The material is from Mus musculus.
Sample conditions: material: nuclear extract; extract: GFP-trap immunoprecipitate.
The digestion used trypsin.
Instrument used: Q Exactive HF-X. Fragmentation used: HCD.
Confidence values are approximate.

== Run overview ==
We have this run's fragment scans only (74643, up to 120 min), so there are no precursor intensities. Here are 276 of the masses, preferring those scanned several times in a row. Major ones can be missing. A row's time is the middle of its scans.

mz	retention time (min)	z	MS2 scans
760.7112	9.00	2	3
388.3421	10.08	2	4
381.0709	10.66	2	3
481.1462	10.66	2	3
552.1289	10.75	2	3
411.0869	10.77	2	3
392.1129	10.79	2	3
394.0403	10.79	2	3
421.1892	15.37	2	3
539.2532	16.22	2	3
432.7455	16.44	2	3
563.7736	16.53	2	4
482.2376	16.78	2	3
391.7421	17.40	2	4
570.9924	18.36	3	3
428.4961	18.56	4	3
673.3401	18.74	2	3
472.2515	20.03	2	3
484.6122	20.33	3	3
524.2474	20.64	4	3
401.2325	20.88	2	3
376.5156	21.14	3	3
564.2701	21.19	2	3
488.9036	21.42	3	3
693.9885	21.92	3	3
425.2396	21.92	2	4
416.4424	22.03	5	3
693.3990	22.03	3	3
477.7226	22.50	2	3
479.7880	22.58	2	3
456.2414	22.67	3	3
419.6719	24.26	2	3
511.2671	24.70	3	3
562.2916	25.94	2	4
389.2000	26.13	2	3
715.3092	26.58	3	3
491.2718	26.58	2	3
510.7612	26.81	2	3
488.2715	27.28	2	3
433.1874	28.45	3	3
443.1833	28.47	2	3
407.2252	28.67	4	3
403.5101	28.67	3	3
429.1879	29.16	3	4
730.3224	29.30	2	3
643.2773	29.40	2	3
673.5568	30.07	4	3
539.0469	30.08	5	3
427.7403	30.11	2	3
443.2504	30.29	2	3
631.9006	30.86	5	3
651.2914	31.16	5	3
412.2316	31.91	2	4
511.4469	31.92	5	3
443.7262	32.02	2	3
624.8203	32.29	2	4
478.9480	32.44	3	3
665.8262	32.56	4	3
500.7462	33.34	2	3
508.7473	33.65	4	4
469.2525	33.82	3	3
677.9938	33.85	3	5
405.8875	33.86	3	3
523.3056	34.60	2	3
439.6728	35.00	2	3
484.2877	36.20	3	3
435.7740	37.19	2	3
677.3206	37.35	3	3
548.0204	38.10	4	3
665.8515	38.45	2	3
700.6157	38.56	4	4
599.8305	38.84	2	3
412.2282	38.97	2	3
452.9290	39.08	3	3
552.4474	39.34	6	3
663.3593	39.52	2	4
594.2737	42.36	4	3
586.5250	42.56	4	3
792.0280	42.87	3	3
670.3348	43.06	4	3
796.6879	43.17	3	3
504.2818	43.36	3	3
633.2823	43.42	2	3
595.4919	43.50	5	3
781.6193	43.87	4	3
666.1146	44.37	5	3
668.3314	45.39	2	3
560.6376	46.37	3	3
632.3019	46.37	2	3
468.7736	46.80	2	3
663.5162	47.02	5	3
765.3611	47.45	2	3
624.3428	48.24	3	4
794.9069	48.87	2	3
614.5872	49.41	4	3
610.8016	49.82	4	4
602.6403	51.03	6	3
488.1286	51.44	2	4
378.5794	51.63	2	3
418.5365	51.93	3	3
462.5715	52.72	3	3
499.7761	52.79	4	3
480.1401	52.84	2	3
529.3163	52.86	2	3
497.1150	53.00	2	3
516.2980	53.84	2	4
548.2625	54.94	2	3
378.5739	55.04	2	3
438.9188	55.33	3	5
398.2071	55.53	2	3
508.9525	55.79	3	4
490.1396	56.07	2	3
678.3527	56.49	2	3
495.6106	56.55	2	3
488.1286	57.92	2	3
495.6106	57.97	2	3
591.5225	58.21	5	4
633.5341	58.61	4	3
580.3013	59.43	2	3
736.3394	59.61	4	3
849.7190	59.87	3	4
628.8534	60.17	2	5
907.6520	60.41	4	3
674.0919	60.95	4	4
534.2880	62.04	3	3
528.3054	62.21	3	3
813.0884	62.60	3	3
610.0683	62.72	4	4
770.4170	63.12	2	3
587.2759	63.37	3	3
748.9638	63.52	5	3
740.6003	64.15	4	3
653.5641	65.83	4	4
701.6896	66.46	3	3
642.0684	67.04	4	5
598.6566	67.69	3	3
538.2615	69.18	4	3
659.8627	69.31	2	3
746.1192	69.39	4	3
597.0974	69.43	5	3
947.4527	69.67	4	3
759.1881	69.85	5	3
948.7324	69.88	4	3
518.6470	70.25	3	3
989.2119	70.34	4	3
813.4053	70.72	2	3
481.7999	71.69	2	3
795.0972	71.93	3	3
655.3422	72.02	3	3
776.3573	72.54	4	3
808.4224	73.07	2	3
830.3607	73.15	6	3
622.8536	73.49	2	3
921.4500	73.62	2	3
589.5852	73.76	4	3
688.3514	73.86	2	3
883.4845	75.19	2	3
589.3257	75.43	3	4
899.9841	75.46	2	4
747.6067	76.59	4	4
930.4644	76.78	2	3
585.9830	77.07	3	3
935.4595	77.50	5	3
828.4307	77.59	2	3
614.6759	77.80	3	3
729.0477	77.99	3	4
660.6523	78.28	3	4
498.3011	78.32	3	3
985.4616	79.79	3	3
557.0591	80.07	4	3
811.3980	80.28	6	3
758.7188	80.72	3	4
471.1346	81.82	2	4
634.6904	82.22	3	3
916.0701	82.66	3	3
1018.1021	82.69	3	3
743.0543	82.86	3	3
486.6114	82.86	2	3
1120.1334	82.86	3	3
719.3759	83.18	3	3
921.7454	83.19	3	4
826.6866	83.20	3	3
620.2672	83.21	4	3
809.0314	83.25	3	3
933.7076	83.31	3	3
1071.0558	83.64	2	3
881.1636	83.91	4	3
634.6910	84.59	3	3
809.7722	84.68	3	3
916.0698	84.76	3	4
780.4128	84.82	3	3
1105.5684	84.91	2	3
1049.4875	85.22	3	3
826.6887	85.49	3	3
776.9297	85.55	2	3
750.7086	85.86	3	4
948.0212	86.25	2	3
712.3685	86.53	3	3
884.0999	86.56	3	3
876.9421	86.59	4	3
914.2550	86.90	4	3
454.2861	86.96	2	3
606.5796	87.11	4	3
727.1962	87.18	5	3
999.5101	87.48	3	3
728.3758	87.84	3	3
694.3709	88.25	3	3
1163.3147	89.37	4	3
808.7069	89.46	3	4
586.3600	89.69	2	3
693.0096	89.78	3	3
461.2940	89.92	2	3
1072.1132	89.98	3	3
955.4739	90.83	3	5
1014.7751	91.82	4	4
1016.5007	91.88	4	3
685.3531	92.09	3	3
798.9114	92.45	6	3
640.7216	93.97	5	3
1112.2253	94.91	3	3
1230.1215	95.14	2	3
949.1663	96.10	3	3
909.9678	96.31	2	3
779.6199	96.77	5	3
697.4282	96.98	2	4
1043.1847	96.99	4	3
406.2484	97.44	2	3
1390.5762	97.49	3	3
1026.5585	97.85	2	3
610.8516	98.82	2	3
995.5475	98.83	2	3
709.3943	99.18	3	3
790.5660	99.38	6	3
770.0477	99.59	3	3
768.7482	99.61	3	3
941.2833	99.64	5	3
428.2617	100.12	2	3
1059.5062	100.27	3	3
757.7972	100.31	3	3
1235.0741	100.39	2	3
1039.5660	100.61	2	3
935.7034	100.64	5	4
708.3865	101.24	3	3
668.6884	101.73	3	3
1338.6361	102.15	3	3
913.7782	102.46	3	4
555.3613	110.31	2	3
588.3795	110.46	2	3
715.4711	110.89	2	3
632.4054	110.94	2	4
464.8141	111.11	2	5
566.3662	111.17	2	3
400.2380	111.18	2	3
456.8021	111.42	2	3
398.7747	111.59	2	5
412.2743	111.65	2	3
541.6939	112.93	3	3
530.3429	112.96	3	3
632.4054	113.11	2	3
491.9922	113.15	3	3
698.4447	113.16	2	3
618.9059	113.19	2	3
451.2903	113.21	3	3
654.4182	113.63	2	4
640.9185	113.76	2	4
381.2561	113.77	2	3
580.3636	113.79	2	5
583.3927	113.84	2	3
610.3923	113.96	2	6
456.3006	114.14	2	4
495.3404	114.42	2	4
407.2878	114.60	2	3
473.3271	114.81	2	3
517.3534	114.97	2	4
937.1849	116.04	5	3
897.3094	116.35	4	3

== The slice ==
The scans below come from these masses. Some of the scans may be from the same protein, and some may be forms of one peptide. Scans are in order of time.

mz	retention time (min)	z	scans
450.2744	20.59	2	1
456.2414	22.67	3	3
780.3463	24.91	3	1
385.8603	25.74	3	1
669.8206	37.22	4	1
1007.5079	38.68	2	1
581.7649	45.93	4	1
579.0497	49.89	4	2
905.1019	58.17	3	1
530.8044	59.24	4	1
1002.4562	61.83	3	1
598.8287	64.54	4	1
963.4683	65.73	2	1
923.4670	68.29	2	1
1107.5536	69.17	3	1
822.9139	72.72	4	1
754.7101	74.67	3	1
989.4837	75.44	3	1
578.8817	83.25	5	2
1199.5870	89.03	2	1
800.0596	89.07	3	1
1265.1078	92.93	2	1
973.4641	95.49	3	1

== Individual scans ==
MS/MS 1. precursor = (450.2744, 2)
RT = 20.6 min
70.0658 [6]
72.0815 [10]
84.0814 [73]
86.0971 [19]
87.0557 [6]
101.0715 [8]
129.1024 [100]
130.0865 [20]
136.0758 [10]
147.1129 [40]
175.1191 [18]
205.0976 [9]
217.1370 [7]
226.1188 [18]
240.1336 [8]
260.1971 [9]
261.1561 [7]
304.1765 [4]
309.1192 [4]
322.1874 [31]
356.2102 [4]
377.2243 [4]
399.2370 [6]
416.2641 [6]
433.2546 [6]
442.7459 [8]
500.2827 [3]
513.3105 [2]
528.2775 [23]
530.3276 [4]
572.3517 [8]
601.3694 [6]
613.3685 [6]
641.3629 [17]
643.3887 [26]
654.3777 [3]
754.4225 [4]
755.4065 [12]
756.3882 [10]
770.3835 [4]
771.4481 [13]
Call: KQAGVAIGR (confidence 95%)
Fragment ions:
ion	m/z
y1	175.1191
y4	416.2641
y6	572.3517
y7	643.3887
y8	771.4481
y4-NH3	399.2370
y8-NH3	754.4225
b2-NH3	240.1336
immonium V	72.0815
immonium K-NH3	84.0814
immonium L/I	86.0971
immonium Q	101.0715

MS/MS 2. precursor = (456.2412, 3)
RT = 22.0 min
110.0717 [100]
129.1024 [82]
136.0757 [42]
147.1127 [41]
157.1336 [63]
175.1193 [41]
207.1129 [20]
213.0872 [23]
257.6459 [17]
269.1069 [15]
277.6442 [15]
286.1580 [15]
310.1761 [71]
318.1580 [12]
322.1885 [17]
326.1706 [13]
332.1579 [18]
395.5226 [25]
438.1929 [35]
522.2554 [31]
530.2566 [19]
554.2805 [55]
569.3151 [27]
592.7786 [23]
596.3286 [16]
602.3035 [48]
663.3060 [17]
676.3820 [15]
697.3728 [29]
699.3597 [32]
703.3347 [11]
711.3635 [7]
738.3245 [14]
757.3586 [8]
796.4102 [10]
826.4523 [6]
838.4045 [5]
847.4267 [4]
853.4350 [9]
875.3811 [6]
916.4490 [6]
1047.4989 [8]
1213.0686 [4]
Call: SRNRGPPPSWGR (confidence 90%)
Fragment ions:
ion	m/z
y1	175.1193
y5	602.3035
y6	699.3597
y7	796.4102
y8	853.4350
b4 2+	257.6459
b5 2+	286.1580
b5-NH3	554.2805
b5-NH3 2+	277.6442
b6-NH3 2+	326.1706
Likely interfering peptide: ALHMKEHPDYK (3+), giving y1 147.1127, y2 310.1761, b3 322.1885, y4 522.2554, b7 847.4267, y7 916.4490, y8 1047.4989

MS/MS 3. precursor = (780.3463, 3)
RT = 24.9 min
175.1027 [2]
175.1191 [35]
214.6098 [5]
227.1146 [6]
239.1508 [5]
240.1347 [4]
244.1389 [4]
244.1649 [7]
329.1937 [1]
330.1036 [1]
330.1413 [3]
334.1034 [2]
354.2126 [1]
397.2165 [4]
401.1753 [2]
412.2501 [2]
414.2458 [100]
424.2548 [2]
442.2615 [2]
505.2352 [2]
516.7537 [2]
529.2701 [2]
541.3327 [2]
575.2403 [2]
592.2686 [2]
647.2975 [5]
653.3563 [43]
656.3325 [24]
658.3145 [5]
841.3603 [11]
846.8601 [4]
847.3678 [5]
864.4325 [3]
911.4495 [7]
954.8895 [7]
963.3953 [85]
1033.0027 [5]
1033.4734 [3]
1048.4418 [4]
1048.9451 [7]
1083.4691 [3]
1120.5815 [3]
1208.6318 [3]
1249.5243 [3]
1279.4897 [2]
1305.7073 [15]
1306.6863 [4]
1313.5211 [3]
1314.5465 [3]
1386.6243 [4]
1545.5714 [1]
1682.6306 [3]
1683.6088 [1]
Call: SRHHEMPREYNEDEDPAAR (confidence 90%)
Fragment ions:
ion	m/z
y1	175.1191
y4	414.2458
y5	529.2701
y6	658.3145
y14 2+	846.8601
y17 2+	1048.4418
b2	244.1389
b5	647.2975
b13 2+	841.3603
b15 2+	963.3953
y4-NH3	397.2165
b2-NH3	227.1146
b15-NH3 2+	954.8895
int PAA	240.1347
y14 2+ isotope	847.3678
y17 2+ isotope	1048.9451

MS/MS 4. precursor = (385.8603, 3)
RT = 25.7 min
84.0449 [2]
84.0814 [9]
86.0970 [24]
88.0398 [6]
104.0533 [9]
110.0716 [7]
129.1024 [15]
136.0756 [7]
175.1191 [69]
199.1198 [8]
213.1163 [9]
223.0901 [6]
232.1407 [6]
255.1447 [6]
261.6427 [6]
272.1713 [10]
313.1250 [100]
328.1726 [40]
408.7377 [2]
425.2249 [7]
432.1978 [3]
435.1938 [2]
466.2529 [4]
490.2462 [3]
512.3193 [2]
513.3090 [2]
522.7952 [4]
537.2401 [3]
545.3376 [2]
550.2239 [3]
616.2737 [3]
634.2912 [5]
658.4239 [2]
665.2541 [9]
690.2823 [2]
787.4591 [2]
Call: NRGPPPSW(+31.99)GR (confidence 90%)
Fragment ions:
ion	m/z
y1	175.1191
y2	232.1407
y4	537.2401
y5	634.2912
b3	328.1726
b4	425.2249
b4 2+	213.1163
b5 2+	261.6427
y3-H2O	432.1978

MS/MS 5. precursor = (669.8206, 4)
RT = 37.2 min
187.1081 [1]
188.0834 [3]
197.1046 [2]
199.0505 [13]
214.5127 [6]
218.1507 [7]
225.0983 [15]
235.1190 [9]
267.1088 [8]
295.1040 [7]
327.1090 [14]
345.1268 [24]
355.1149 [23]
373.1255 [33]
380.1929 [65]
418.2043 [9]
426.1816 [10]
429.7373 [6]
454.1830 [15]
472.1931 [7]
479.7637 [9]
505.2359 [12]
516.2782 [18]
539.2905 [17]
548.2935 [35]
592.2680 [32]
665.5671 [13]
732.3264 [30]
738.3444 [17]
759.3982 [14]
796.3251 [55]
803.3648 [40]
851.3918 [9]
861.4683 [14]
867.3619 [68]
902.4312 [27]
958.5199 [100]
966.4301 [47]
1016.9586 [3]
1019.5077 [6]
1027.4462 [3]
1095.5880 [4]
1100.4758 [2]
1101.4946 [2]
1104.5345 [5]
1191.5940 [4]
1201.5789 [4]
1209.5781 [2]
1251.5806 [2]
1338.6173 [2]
Call: HSYFEKPKVDDEPMDVDKGPGSAK (confidence 90%)
Fragment ions:
ion	m/z
y2	218.1507
y6	516.2782
y8	759.3982
y9 2+	429.7373
y11	1104.5345
y12	1201.5789
b2	225.0983
b12 2+	738.3444
b17 2+	1016.9586
a2	197.1046
parent-NH3 4+	665.5671
Likely interfering peptide: IEHPGLSIGDTAK (2+), giving b3 380.1929, y9 861.4683, y10 958.5199, b12 1191.5940

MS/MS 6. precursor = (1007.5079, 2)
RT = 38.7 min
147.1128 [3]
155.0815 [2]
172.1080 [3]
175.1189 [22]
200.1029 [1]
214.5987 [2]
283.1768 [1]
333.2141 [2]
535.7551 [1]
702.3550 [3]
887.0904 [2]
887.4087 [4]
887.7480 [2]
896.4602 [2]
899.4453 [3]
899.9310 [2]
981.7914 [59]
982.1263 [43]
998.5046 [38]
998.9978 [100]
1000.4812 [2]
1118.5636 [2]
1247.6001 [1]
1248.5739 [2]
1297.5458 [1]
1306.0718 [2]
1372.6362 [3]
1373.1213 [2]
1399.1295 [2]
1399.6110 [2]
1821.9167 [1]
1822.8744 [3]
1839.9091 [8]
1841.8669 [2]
Call: no peptide assigned

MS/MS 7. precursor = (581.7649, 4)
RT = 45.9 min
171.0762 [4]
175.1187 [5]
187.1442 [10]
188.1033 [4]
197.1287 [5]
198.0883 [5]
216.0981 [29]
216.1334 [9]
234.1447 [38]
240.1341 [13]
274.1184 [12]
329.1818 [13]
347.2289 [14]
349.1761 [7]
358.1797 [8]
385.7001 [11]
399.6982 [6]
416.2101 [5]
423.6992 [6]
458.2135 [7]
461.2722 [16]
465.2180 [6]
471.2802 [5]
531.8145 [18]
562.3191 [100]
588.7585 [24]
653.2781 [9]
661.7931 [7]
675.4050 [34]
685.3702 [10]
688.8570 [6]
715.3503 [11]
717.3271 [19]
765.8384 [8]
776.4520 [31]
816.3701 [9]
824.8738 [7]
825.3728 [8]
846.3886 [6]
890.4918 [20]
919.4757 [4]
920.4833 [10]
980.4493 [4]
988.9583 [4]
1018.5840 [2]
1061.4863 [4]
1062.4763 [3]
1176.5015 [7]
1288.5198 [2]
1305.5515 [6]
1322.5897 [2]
Call: IDGKCCKVCPEEPPSQNFDSK (confidence 90%)
Fragment ions:
ion	m/z
y2	234.1447
y3	349.1761
y7	825.3728
b11	1176.5015
b11 2+	588.7585
b12	1305.5515
b12 2+	653.2781
y2-H2O	216.1334
b12-NH3	1288.5198

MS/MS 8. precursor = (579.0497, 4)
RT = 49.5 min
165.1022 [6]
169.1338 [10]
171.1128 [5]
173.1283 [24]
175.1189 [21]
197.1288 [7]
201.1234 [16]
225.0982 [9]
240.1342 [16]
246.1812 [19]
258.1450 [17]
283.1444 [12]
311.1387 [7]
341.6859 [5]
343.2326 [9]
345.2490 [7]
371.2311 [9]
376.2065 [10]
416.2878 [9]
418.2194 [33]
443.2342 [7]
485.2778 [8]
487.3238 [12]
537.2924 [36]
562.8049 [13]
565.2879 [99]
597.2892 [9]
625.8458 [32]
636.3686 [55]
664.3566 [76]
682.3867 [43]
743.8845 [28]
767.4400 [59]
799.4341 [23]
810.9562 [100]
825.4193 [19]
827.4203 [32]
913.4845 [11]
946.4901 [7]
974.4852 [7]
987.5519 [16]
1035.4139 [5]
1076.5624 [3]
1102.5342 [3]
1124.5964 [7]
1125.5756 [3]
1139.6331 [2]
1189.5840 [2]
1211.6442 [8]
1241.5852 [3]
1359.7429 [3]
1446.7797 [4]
Call: RGFGFVYFQSHDAADKAAVVK (confidence 99%)
Fragment ions:
ion	m/z
y2	246.1812
y3	345.2490
y3 2+	173.1283
y4	416.2878
y5	487.3238
y10	987.5519
y11	1124.5964
y11 2+	562.8049
y12	1211.6442
y14 2+	743.8845
y15 2+	825.4193
b4	418.2194
b5	565.2879
b5 2+	283.1444
b6	664.3566
b7	827.4203
b8	974.4852
b9	1102.5342
b10	1189.5840
y10-H2O 2+	485.2778
a5	537.2924
a8	946.4901
int AV	171.1128
int SH	225.0982
int YF	311.1387

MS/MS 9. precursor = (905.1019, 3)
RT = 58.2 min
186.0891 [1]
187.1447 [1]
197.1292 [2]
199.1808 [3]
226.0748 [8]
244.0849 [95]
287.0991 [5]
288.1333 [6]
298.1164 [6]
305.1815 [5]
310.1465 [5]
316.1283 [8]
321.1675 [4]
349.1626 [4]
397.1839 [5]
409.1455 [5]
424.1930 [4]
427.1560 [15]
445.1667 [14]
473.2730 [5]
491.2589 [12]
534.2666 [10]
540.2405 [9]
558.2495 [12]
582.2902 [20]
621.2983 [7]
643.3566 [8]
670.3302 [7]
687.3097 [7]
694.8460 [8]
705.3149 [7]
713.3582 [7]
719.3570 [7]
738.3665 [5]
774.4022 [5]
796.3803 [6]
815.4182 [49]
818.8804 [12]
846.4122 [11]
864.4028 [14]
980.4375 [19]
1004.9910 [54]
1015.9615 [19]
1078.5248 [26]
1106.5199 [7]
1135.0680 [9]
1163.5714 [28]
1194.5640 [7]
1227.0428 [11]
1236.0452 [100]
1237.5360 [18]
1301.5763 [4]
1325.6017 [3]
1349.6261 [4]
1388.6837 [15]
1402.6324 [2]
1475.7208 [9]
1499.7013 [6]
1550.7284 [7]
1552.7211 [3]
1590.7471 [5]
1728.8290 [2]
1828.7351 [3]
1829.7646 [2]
Call: DGGGSALFPALHDSPGAPGGHPLNGQMR (confidence 90%)
Fragment ions:
ion	m/z
y7	815.4182
y11	1163.5714
y11 2+	582.2902
y14	1388.6837
y14 2+	694.8460
y15	1475.7208
y15 2+	738.3665
y16	1590.7471
y17 2+	864.4028
y20 2+	1004.9910
y21 2+	1078.5248
y22 2+	1135.0680
b4	287.0991
b6	445.1667
b7	558.2495
b8	705.3149
b14	1325.6017
b17	1550.7284
b6-H2O	427.1560
b7-H2O	540.2405
b8-H2O	687.3097
int GQ	186.0891
int PGGH	349.1626
int PALHD	534.2666
int PALHDS	621.2983

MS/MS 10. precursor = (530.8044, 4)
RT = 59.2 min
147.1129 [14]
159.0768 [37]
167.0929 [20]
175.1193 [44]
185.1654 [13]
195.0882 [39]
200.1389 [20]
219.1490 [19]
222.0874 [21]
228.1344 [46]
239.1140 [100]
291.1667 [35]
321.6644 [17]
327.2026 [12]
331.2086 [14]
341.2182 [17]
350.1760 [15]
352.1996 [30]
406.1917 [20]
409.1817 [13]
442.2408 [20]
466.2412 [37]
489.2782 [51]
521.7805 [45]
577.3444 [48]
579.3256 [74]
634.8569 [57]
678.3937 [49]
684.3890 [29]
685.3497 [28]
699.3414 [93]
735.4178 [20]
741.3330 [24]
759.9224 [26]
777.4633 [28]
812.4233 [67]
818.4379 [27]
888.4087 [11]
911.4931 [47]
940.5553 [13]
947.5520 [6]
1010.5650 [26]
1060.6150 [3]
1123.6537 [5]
Call: DAVRIPTVDGRPGLALGTGVR (confidence 90%)
Fragment ions:
ion	m/z
y1	175.1193
y3	331.2086
y5	489.2782
y10	940.5553
y12 2+	577.3444
y13 2+	634.8569
y14 2+	684.3890
b4	442.2408
b15 2+	759.9224
b7-H2O	735.4178
a2	159.0768

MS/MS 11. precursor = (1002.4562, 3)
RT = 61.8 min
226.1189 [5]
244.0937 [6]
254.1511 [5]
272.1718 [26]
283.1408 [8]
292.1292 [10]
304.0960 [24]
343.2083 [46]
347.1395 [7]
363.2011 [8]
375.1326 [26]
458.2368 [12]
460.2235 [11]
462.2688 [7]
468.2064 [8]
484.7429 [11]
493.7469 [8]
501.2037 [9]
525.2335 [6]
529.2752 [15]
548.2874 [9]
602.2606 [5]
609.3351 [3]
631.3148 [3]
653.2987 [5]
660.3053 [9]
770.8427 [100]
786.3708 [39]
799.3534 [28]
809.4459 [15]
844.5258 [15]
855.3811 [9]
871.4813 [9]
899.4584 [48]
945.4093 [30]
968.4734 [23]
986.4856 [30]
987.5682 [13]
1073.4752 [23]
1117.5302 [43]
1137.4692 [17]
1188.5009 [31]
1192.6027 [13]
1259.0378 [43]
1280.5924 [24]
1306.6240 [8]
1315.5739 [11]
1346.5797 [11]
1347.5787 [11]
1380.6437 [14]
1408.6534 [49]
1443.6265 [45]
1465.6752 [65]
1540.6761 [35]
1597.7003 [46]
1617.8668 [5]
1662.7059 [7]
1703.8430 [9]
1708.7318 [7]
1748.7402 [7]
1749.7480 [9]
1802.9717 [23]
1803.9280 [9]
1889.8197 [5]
Call: NRDDTLALSMYQGPPSADQGNNMADAPR (confidence 99%)
Fragment ions:
ion	m/z
y2	272.1718
y3	343.2083
y4	458.2368
y5	529.2752
y6	660.3053
y9	945.4093
y10	1073.4752
y11	1188.5009
y13	1346.5797
y14	1443.6265
y15	1540.6761
y15 2+	770.8427
y16	1597.7003
y16 2+	799.3534
b4	501.2037
b5	602.2606
b7	786.3708
b8	899.4584
b9	986.4856
b9 2+	493.7469
b10	1117.5302
b11	1280.5924
b12	1408.6534
b13	1465.6752
y17-NH3	1708.7318
b9-H2O	968.4734
b9-H2O 2+	484.7429
int DQ	244.0937
int QGP	283.1408
int YQ	292.1292
int PPSAD	468.2064
y13 isotope	1347.5787

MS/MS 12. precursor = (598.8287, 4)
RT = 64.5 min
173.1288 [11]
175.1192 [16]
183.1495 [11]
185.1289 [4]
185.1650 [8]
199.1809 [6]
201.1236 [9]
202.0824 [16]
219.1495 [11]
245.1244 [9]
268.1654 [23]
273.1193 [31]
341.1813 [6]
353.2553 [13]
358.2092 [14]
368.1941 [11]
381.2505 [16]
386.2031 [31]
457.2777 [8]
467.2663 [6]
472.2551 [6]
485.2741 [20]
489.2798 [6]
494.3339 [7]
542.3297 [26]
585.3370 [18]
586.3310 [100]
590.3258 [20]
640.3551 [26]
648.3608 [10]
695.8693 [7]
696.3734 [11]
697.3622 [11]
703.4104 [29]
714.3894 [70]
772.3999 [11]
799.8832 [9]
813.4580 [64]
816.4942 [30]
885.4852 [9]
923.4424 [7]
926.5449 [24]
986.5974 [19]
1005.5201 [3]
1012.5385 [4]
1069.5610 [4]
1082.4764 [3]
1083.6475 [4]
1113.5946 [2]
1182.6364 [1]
Call: KMGLVDQLVEPLGPGIKSPEER (confidence 90%)
Fragment ions:
ion	m/z
y1	175.1192
y9	1012.5385
y10	1069.5610
y11	1182.6364
y12 2+	640.3551
b7	772.3999
b8	885.4852
b10	1113.5946
y13-H2O 2+	695.8693
y13-H2O 2+ isotope	696.3734

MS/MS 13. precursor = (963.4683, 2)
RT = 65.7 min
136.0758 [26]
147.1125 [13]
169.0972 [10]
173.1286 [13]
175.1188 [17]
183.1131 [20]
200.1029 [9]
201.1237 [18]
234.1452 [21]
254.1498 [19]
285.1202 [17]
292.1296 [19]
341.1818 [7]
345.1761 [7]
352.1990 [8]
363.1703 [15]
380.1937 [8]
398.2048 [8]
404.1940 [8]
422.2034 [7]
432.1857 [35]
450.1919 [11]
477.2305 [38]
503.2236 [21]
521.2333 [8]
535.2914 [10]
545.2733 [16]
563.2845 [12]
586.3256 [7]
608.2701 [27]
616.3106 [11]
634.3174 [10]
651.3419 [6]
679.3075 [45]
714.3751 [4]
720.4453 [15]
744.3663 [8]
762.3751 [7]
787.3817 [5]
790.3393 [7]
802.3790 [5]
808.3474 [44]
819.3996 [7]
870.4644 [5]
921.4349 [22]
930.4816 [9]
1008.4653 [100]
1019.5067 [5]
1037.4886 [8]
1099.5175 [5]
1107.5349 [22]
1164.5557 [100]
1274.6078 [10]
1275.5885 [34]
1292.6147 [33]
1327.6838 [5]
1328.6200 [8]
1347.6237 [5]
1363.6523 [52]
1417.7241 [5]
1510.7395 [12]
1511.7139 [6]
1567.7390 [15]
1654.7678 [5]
Call: LSASGFAQGVSIEAMNESK (confidence 99%)
Fragment ions:
ion	m/z
y1	147.1125
y2	234.1452
y4	477.2305
y5	608.2701
y6	679.3075
y7	808.3474
y8	921.4349
y9	1008.4653
y10	1107.5349
y11	1164.5557
y12	1292.6147
y13	1363.6523
y15	1567.7390
y16	1654.7678
b2	201.1237
b6	563.2845
b7	634.3174
b8	762.3751
b9	819.3996
y3-H2O	345.1761
y7-H2O	790.3393
y12-H2O	1274.6078
y12-NH3	1275.5885
b2-H2O	183.1131
b3-H2O	254.1498
b4-H2O	341.1818
b5-H2O	398.2048
b6-H2O	545.2733
b7-H2O	616.3106
b8-H2O	744.3663
b9-NH3	802.3790
a2	173.1286
a6	535.2914
int AQ	200.1029
int SGF	292.1296
int GFAQ	404.1940

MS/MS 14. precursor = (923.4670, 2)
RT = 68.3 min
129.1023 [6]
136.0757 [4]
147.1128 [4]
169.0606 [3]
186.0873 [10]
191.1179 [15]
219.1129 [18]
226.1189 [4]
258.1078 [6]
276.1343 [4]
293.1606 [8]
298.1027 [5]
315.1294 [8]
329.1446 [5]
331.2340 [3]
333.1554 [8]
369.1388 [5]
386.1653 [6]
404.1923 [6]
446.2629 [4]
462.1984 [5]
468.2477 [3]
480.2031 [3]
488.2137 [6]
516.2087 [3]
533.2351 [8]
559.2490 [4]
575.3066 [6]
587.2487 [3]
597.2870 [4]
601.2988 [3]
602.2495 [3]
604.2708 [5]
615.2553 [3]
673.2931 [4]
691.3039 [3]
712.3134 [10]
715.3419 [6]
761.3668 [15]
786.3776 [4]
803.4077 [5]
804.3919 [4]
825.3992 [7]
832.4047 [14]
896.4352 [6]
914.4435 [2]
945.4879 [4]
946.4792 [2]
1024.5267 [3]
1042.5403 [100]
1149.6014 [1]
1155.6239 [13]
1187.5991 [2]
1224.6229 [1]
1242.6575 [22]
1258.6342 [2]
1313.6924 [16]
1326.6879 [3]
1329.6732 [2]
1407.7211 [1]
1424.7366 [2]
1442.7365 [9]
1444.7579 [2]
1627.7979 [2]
Call: AFGQEASLPLAGEEDLAK (confidence 99%)
Fragment ions:
ion	m/z
y1	147.1128
y3	331.2340
y4	446.2629
y5	575.3066
y7	761.3668
y8	832.4047
y9	945.4879
y10	1042.5403
y11	1155.6239
y12	1242.6575
y13	1313.6924
y14	1442.7365
b2	219.1129
b3	276.1343
b4	404.1923
b5	533.2351
b6	604.2708
b7	691.3039
b8	804.3919
y1-H2O	129.1023
y10-H2O	1024.5267
y14-H2O	1424.7366
b5-NH3	516.2087
b6-NH3	587.2487
b7-H2O	673.2931
b8-H2O	786.3776
a2	191.1179
int GQ	186.0873
int QE	258.1078
int GQE	315.1294
int QEA	329.1446
int FGQ	333.1554
int GQEA	386.1653
int FGQE	462.1984
int PLAGE	468.2477
int PLAGEE	597.2870

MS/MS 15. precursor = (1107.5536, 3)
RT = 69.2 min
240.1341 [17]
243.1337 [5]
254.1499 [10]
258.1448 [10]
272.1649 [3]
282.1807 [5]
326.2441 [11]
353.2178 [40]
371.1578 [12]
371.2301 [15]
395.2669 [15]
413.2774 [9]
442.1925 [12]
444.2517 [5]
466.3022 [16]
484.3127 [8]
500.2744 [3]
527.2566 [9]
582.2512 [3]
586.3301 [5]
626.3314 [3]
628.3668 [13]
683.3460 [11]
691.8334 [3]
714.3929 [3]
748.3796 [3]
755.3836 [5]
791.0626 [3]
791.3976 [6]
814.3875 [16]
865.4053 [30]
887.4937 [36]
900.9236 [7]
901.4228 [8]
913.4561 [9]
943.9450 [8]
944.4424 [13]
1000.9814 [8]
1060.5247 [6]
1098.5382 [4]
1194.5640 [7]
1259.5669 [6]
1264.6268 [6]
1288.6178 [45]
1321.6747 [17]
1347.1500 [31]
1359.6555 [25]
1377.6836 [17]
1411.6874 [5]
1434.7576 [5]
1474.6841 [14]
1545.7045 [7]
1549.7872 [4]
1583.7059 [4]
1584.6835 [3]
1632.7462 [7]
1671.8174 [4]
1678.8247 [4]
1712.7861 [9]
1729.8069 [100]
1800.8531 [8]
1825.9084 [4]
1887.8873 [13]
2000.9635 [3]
Call: LEEKKPPEADMNIFEDIGDYVPSTTKTPR (confidence 90%)
Fragment ions:
ion	m/z
y8	887.4937
y8 2+	444.2517
y12	1321.6747
y13	1434.7576
y14	1549.7872
y15	1678.8247
y16	1825.9084
y16 2+	913.4561
y24 2+	1347.1500
b2	243.1337
b4	500.2744
b5	628.3668
b12 2+	691.8334
b13 2+	748.3796
b16 2+	943.9450
b16 2+ isotope	944.4424

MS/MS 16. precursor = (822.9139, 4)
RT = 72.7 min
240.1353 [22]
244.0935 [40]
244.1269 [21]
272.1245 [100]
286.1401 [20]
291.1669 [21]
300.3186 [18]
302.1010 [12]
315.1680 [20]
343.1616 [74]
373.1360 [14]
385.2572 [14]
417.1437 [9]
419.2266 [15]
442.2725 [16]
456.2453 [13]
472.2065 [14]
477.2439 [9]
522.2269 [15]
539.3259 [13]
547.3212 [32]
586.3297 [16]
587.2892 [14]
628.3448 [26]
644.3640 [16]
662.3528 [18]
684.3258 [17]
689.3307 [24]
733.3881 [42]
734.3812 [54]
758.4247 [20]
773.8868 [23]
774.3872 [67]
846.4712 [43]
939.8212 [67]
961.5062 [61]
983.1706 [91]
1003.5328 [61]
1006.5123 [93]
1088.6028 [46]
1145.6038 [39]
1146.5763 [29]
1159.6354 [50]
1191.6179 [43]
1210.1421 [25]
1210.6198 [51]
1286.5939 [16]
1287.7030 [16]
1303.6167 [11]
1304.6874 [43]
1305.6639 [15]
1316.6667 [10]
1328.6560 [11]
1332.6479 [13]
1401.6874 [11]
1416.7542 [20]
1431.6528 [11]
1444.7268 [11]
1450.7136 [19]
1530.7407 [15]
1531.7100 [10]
Call: GDVAEGDLIEHFSQFGAVEKAEIIADKQSGK (confidence 99%)
Fragment ions:
ion	m/z
y3	291.1669
y4	419.2266
y5	547.3212
y6	662.3528
y7	733.3881
y8	846.4712
y10	1088.6028
y11	1159.6354
y12 2+	644.3640
y14 2+	758.4247
y19 2+	1003.5328
y21 2+	1145.6038
y26 3+	939.8212
y28 3+	1006.5123
b3	272.1245
b4	343.1616
b5	472.2065
a3	244.1269
a4	315.1680
int DVA	286.1401
int EGD	302.1010
int AEGD	373.1360

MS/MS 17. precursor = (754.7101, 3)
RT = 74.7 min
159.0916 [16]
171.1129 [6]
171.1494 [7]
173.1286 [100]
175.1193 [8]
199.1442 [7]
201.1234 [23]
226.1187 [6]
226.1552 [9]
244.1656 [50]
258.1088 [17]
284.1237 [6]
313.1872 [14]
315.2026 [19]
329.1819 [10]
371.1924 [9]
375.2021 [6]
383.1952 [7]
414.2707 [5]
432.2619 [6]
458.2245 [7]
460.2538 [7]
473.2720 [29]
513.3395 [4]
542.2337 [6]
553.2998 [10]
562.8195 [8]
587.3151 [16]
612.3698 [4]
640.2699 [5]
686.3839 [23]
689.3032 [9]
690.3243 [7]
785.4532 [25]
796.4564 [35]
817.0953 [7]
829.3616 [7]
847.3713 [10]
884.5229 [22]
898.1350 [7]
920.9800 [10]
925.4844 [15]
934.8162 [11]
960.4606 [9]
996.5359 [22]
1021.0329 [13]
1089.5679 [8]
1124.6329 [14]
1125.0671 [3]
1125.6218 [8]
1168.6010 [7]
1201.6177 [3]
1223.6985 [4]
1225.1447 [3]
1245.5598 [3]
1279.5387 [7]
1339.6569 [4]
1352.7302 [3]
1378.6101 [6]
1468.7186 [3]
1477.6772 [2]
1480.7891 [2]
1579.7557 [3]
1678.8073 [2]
Call: GHFEAFGTLTDCVVVVNPQTK (confidence 99%)
Fragment ions:
ion	m/z
y4	473.2720
y5	587.3151
y6	686.3839
y7	785.4532
y8	884.5229
y11	1201.6177
b5	542.2337
b6	689.3032
b8	847.3713
b9	960.4606
b12	1279.5387
b12 2+	640.2699
b13	1378.6101
b14	1477.6772
b8-H2O	829.3616
int VVN	313.1872

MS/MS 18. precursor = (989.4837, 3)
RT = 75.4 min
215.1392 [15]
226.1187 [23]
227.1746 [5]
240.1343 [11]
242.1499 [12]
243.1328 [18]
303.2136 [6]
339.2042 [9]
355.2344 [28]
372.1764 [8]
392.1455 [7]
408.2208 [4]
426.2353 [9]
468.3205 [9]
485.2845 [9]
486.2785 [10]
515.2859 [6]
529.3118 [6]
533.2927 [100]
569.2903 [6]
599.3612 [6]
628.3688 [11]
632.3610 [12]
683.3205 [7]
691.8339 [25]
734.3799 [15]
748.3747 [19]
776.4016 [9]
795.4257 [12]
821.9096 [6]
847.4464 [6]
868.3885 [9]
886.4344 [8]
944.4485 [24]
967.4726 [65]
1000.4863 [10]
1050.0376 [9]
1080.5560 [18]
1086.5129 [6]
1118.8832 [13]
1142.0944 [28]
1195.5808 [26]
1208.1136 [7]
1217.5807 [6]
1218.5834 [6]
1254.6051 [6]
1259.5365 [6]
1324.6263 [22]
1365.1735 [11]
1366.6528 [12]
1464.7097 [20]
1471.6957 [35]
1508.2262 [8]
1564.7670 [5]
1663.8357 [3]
Compared with scan 15, the neutral mass is about 354.21 Da lighter. Recurring here: that scan's b2, b5, b12 2+ and b13 2+. Moved by the same mass: scan 15's y8 to 533.2927 (y5 here), y12 to 967.4726 (y9 here), y13 to 1080.5560 (y10 here), y14 to 1195.5808 (y11 here), y15 to 1324.6263 (y12 here).
Call: LEEKKPPEADMNIFEDIGDYVPSTTK (confidence 99%)
Fragment ions:
ion	m/z
y5	533.2927
y6	632.3610
y7	795.4257
y9	967.4726
y10	1080.5560
y11	1195.5808
y12	1324.6263
y13	1471.6957
b2	243.1328
b3	372.1764
b5	628.3688
b10 2+	569.2903
b12 2+	691.8339
b13 2+	748.3747
b14 2+	821.9096
b15 2+	886.4344
b17 2+	1000.4863
b19 2+	1086.5129
b21 2+	1217.5807
y5-H2O	515.2859
b12-NH3 2+	683.3205
a2	215.1392
int FED	392.1455

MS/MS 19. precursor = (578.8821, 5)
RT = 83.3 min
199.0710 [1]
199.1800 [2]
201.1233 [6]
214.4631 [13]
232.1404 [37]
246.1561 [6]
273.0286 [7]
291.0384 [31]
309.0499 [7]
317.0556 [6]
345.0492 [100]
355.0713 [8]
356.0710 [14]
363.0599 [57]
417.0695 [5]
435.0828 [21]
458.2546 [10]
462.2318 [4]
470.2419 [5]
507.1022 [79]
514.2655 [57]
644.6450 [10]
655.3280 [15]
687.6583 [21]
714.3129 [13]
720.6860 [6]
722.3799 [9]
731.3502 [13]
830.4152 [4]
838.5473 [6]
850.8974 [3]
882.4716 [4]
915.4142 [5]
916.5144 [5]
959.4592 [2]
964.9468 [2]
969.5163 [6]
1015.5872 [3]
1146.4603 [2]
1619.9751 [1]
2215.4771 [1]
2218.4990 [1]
Call: NPPGFAFVEFEDPRDAADAVRELDGR (confidence 90%)
Fragment ions:
ion	m/z
y2	232.1404
y8 2+	458.2546
y14 3+	514.2655
y17 3+	644.6450
y18 3+	687.6583
y19 3+	720.6860
b7	731.3502
b8	830.4152
b9	959.4592
int PPGFA	470.2419

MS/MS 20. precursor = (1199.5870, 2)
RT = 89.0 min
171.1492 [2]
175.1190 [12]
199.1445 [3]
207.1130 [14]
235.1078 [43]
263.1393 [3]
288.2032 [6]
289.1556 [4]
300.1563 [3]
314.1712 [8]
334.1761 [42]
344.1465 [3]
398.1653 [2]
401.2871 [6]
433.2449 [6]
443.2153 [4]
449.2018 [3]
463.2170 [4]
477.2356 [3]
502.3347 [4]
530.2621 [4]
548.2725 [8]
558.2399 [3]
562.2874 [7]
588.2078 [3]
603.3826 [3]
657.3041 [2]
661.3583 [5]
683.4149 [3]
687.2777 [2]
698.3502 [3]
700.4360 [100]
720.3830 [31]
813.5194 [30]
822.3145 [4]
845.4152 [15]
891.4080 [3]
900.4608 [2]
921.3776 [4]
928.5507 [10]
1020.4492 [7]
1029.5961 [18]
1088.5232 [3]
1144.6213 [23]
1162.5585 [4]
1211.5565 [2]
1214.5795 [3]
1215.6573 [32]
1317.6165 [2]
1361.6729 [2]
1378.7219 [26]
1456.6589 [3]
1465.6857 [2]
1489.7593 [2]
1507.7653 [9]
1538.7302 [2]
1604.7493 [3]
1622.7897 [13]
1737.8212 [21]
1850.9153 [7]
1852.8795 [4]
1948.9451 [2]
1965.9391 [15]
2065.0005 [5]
Call: AYVVDLDDEYADTDIPTTLIR (confidence 99%)
Fragment ions:
ion	m/z
y1	175.1190
y2	288.2032
y3	401.2871
y4	502.3347
y5	603.3826
y6	700.4360
y7	813.5194
y8	928.5507
y9	1029.5961
y10	1144.6213
y11	1215.6573
y12	1378.7219
y13	1507.7653
y14	1622.7897
y15	1737.8212
y16	1850.9153
y17	1965.9391
y18	2065.0005
b2	235.1078
b3	334.1761
b4	433.2449
b5	548.2725
b6	661.3583
b8	891.4080
b9	1020.4492
y6-NH3	683.4149
y13-H2O	1489.7593
b5-H2O	530.2621
a2	207.1130
int VV-CO	171.1492
int VV	199.1445
int YV	263.1393
int PTT	300.1563
int VVD	314.1712
int DLD	344.1465
int VDLD	443.2153
int YVVD	477.2356

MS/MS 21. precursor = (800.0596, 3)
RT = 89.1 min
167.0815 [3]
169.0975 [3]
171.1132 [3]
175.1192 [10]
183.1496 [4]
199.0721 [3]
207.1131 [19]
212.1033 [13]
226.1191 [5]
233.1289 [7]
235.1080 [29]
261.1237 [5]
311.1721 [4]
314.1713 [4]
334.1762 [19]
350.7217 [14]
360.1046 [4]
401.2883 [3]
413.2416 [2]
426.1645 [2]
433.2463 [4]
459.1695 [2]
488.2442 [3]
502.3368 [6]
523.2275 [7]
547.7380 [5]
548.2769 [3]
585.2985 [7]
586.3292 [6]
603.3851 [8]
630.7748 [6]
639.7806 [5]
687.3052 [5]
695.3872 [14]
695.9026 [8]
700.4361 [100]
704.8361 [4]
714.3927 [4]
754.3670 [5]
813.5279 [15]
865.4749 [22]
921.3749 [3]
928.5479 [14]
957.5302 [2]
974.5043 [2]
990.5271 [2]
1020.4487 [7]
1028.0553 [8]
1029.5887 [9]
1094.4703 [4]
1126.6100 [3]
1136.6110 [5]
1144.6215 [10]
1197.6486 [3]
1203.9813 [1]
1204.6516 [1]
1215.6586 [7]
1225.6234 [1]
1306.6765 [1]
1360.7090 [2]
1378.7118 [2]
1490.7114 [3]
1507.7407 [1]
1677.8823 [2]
The same neutral mass as scan 20, in a different charge state and at about the same time. Shared peaks include that scan's y5, y6, y7, y8, y9, y10, y11 and y12.
Call: AYVVDLDDEYADTDIPTTLIR (confidence 99%)
Fragment ions:
ion	m/z
y1	175.1192
y3	401.2883
y4	502.3368
y5	603.3851
y6	700.4361
y6 2+	350.7217
y7	813.5279
y8	928.5479
y9	1029.5887
y10	1144.6215
y11	1215.6586
y12	1378.7118
b2	235.1080
b3	334.1762
b4	433.2463
b5	548.2769
b9	1020.4487
y10-H2O	1126.6100
y11-H2O	1197.6486
y12-H2O	1360.7090
a2	207.1131
int VVD	314.1713
int DDE	360.1046
int IPTT	413.2416
int DLDD	459.1695

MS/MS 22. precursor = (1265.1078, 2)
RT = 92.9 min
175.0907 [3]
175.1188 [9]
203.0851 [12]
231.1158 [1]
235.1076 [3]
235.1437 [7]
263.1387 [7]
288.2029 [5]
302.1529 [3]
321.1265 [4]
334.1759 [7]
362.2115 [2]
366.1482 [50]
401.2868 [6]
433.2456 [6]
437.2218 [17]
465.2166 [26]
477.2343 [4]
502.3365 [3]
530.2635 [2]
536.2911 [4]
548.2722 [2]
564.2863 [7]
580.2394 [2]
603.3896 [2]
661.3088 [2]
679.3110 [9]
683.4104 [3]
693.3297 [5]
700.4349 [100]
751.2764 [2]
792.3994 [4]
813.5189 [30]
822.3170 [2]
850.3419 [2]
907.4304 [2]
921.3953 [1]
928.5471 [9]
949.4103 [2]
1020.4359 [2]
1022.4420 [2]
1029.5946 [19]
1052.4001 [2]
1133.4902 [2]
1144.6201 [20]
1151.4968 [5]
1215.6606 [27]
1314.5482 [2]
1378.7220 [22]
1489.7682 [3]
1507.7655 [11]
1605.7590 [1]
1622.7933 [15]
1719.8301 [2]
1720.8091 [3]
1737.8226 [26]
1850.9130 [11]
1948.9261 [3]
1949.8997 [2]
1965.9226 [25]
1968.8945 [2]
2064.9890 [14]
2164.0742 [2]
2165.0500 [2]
Against scan 20, this peptide measures about 131.04 Da heavier. Recurring here: scan 20's y11, y12, y13, y14, y15, y16, y17 and y18. Moved by the same mass: scan 20's b2 to 366.1482 (b3 here), b3 to 465.2166 (b4 here), b4 to 564.2863 (b5 here), b5 to 679.3110 (b6 here), b6 to 792.3994 (b7 here).
Call: MAYVVDLDDEYADTDIPTTLIR (confidence 99%)
Fragment ions:
ion	m/z
y1	175.1188
y2	288.2029
y3	401.2868
y4	502.3365
y5	603.3896
y6	700.4349
y7	813.5189
y8	928.5471
y9	1029.5946
y10	1144.6201
y11	1215.6606
y12	1378.7220
y13	1507.7655
y14	1622.7933
y15	1737.8226
y16	1850.9130
y17	1965.9226
y18	2064.9890
y19	2164.0742
b2	203.0851
b3	366.1482
b4	465.2166
b5	564.2863
b6	679.3110
b7	792.3994
b8	907.4304
b9	1022.4420
b10	1151.4968
b11	1314.5482
y6-NH3	683.4104
y13-H2O	1489.7682
y14-NH3	1605.7590
y15-NH3	1720.8091
b6-H2O	661.3088
b10-H2O	1133.4902
a2	175.0907
a4	437.2218
a5	536.2911
int AY	235.1076
int YV-CO	235.1437
int YV	263.1387
int AYV	334.1759
int AYVV	433.2456
int YVVD	477.2343

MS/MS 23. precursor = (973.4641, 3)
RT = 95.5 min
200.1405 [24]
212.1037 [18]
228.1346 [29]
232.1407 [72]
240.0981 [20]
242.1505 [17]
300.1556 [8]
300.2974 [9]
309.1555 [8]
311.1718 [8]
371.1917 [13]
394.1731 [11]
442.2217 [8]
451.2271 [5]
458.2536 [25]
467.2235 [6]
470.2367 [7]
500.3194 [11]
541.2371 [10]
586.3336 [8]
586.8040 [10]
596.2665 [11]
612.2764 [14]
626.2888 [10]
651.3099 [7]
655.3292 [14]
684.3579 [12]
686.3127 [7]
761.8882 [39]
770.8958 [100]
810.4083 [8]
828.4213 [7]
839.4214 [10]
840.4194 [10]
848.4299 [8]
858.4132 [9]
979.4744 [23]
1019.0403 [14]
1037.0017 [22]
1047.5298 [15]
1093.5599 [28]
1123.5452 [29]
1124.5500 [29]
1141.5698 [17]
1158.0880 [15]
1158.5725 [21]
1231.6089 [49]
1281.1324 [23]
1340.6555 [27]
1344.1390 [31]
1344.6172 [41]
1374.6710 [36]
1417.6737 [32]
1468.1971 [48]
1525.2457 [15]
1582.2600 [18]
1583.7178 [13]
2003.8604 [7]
Call: (+27.99)-NPPGFAFVEFEDPRDAADAVRELDGR (confidence 40%)
Fragment ions:
ion	m/z
y2	232.1407
y8 2+	458.2536
y11 2+	586.8040
y14 2+	770.8958
b2	240.0981
b4	394.1731
b5	541.2371
b6	612.2764
b8	858.4132
b18	2003.8604
y14-H2O 2+	761.8882
a2	212.1037
a3	309.1555
int PPGFA	470.2367
int PRDAAD	626.2888

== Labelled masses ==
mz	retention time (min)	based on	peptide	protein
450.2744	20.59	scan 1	KQAGVAIGR	Phf5a
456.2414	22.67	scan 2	SRNRGPPPSWGR	Srsf3
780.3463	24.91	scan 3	SRHHEMPREYNEDEDPAAR	Ik
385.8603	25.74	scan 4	NRGPPPSW(+31.99)GR	Srsf3
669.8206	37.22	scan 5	HSYFEKPKVDDEPMDVDKGPGSAK	Ik
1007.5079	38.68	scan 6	not assigned	-
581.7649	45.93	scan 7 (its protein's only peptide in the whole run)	IDGKCCKVCPEEPPSQNFDSK	Chrdl1 (rests on one peptide)
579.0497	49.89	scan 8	RGFGFVYFQSHDAADKAAVVK	Hnrnpa0
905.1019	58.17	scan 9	DGGGSALFPALHDSPGAPGGHPLNGQMR	Zic5
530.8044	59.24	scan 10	DAVRIPTVDGRPGLALGTGVR	Nhsl3
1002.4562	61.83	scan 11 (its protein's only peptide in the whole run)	NRDDTLALSMYQGPPSADQGNNMADAPR	Fmr1nb (rests on one peptide)
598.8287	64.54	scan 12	KMGLVDQLVEPLGPGIKSPEER	Hadha
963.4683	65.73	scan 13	LSASGFAQGVSIEAMNESK	Ino80c
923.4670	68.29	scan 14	AFGQEASLPLAGEEDLAK	Zmat3
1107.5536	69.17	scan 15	LEEKKPPEADMNIFEDIGDYVPSTTKTPR	Ik
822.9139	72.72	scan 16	GDVAEGDLIEHFSQFGAVEKAEIIADKQSGK	Hnrnpa0
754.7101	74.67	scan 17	GHFEAFGTLTDCVVVVNPQTK	Hnrnpa0
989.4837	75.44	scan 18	LEEKKPPEADMNIFEDIGDYVPSTTK	Ik
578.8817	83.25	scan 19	NPPGFAFVEFEDPRDAADAVRELDGR	Srsf3
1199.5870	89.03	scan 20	AYVVDLDDEYADTDIPTTLIR	Ik
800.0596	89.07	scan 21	AYVVDLDDEYADTDIPTTLIR	Ik
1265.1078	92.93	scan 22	MAYVVDLDDEYADTDIPTTLIR	Ik
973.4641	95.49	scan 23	(+27.99)-NPPGFAFVEFEDPRDAADAVRELDGR (only a guess)	Srsf3, if the peptide is right

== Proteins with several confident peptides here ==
- Scans 2, 4 and 19: 3 peptides of Serine/arginine-rich splicing factor 3 (Srsf3, P84104). These scans cover residues 44-69 and 87-98 of its 164 residues. Scan 23 may belong here too.
- Scans 3, 5, 15, 18, 20, 21 and 22: 6 peptides of Protein Red (Ik, Q9Z1M8). These scans cover residues 55-73, 237-258, 306-334 and 381-404 of its 557 residues.
- Scans 8, 16 and 17: 3 peptides of Heterogeneous nuclear ribonucleoprotein A0 (Hnrnpa0, Q9CX86). These scans cover residues 25-45, 107-137 and 139-159 of its 305 residues.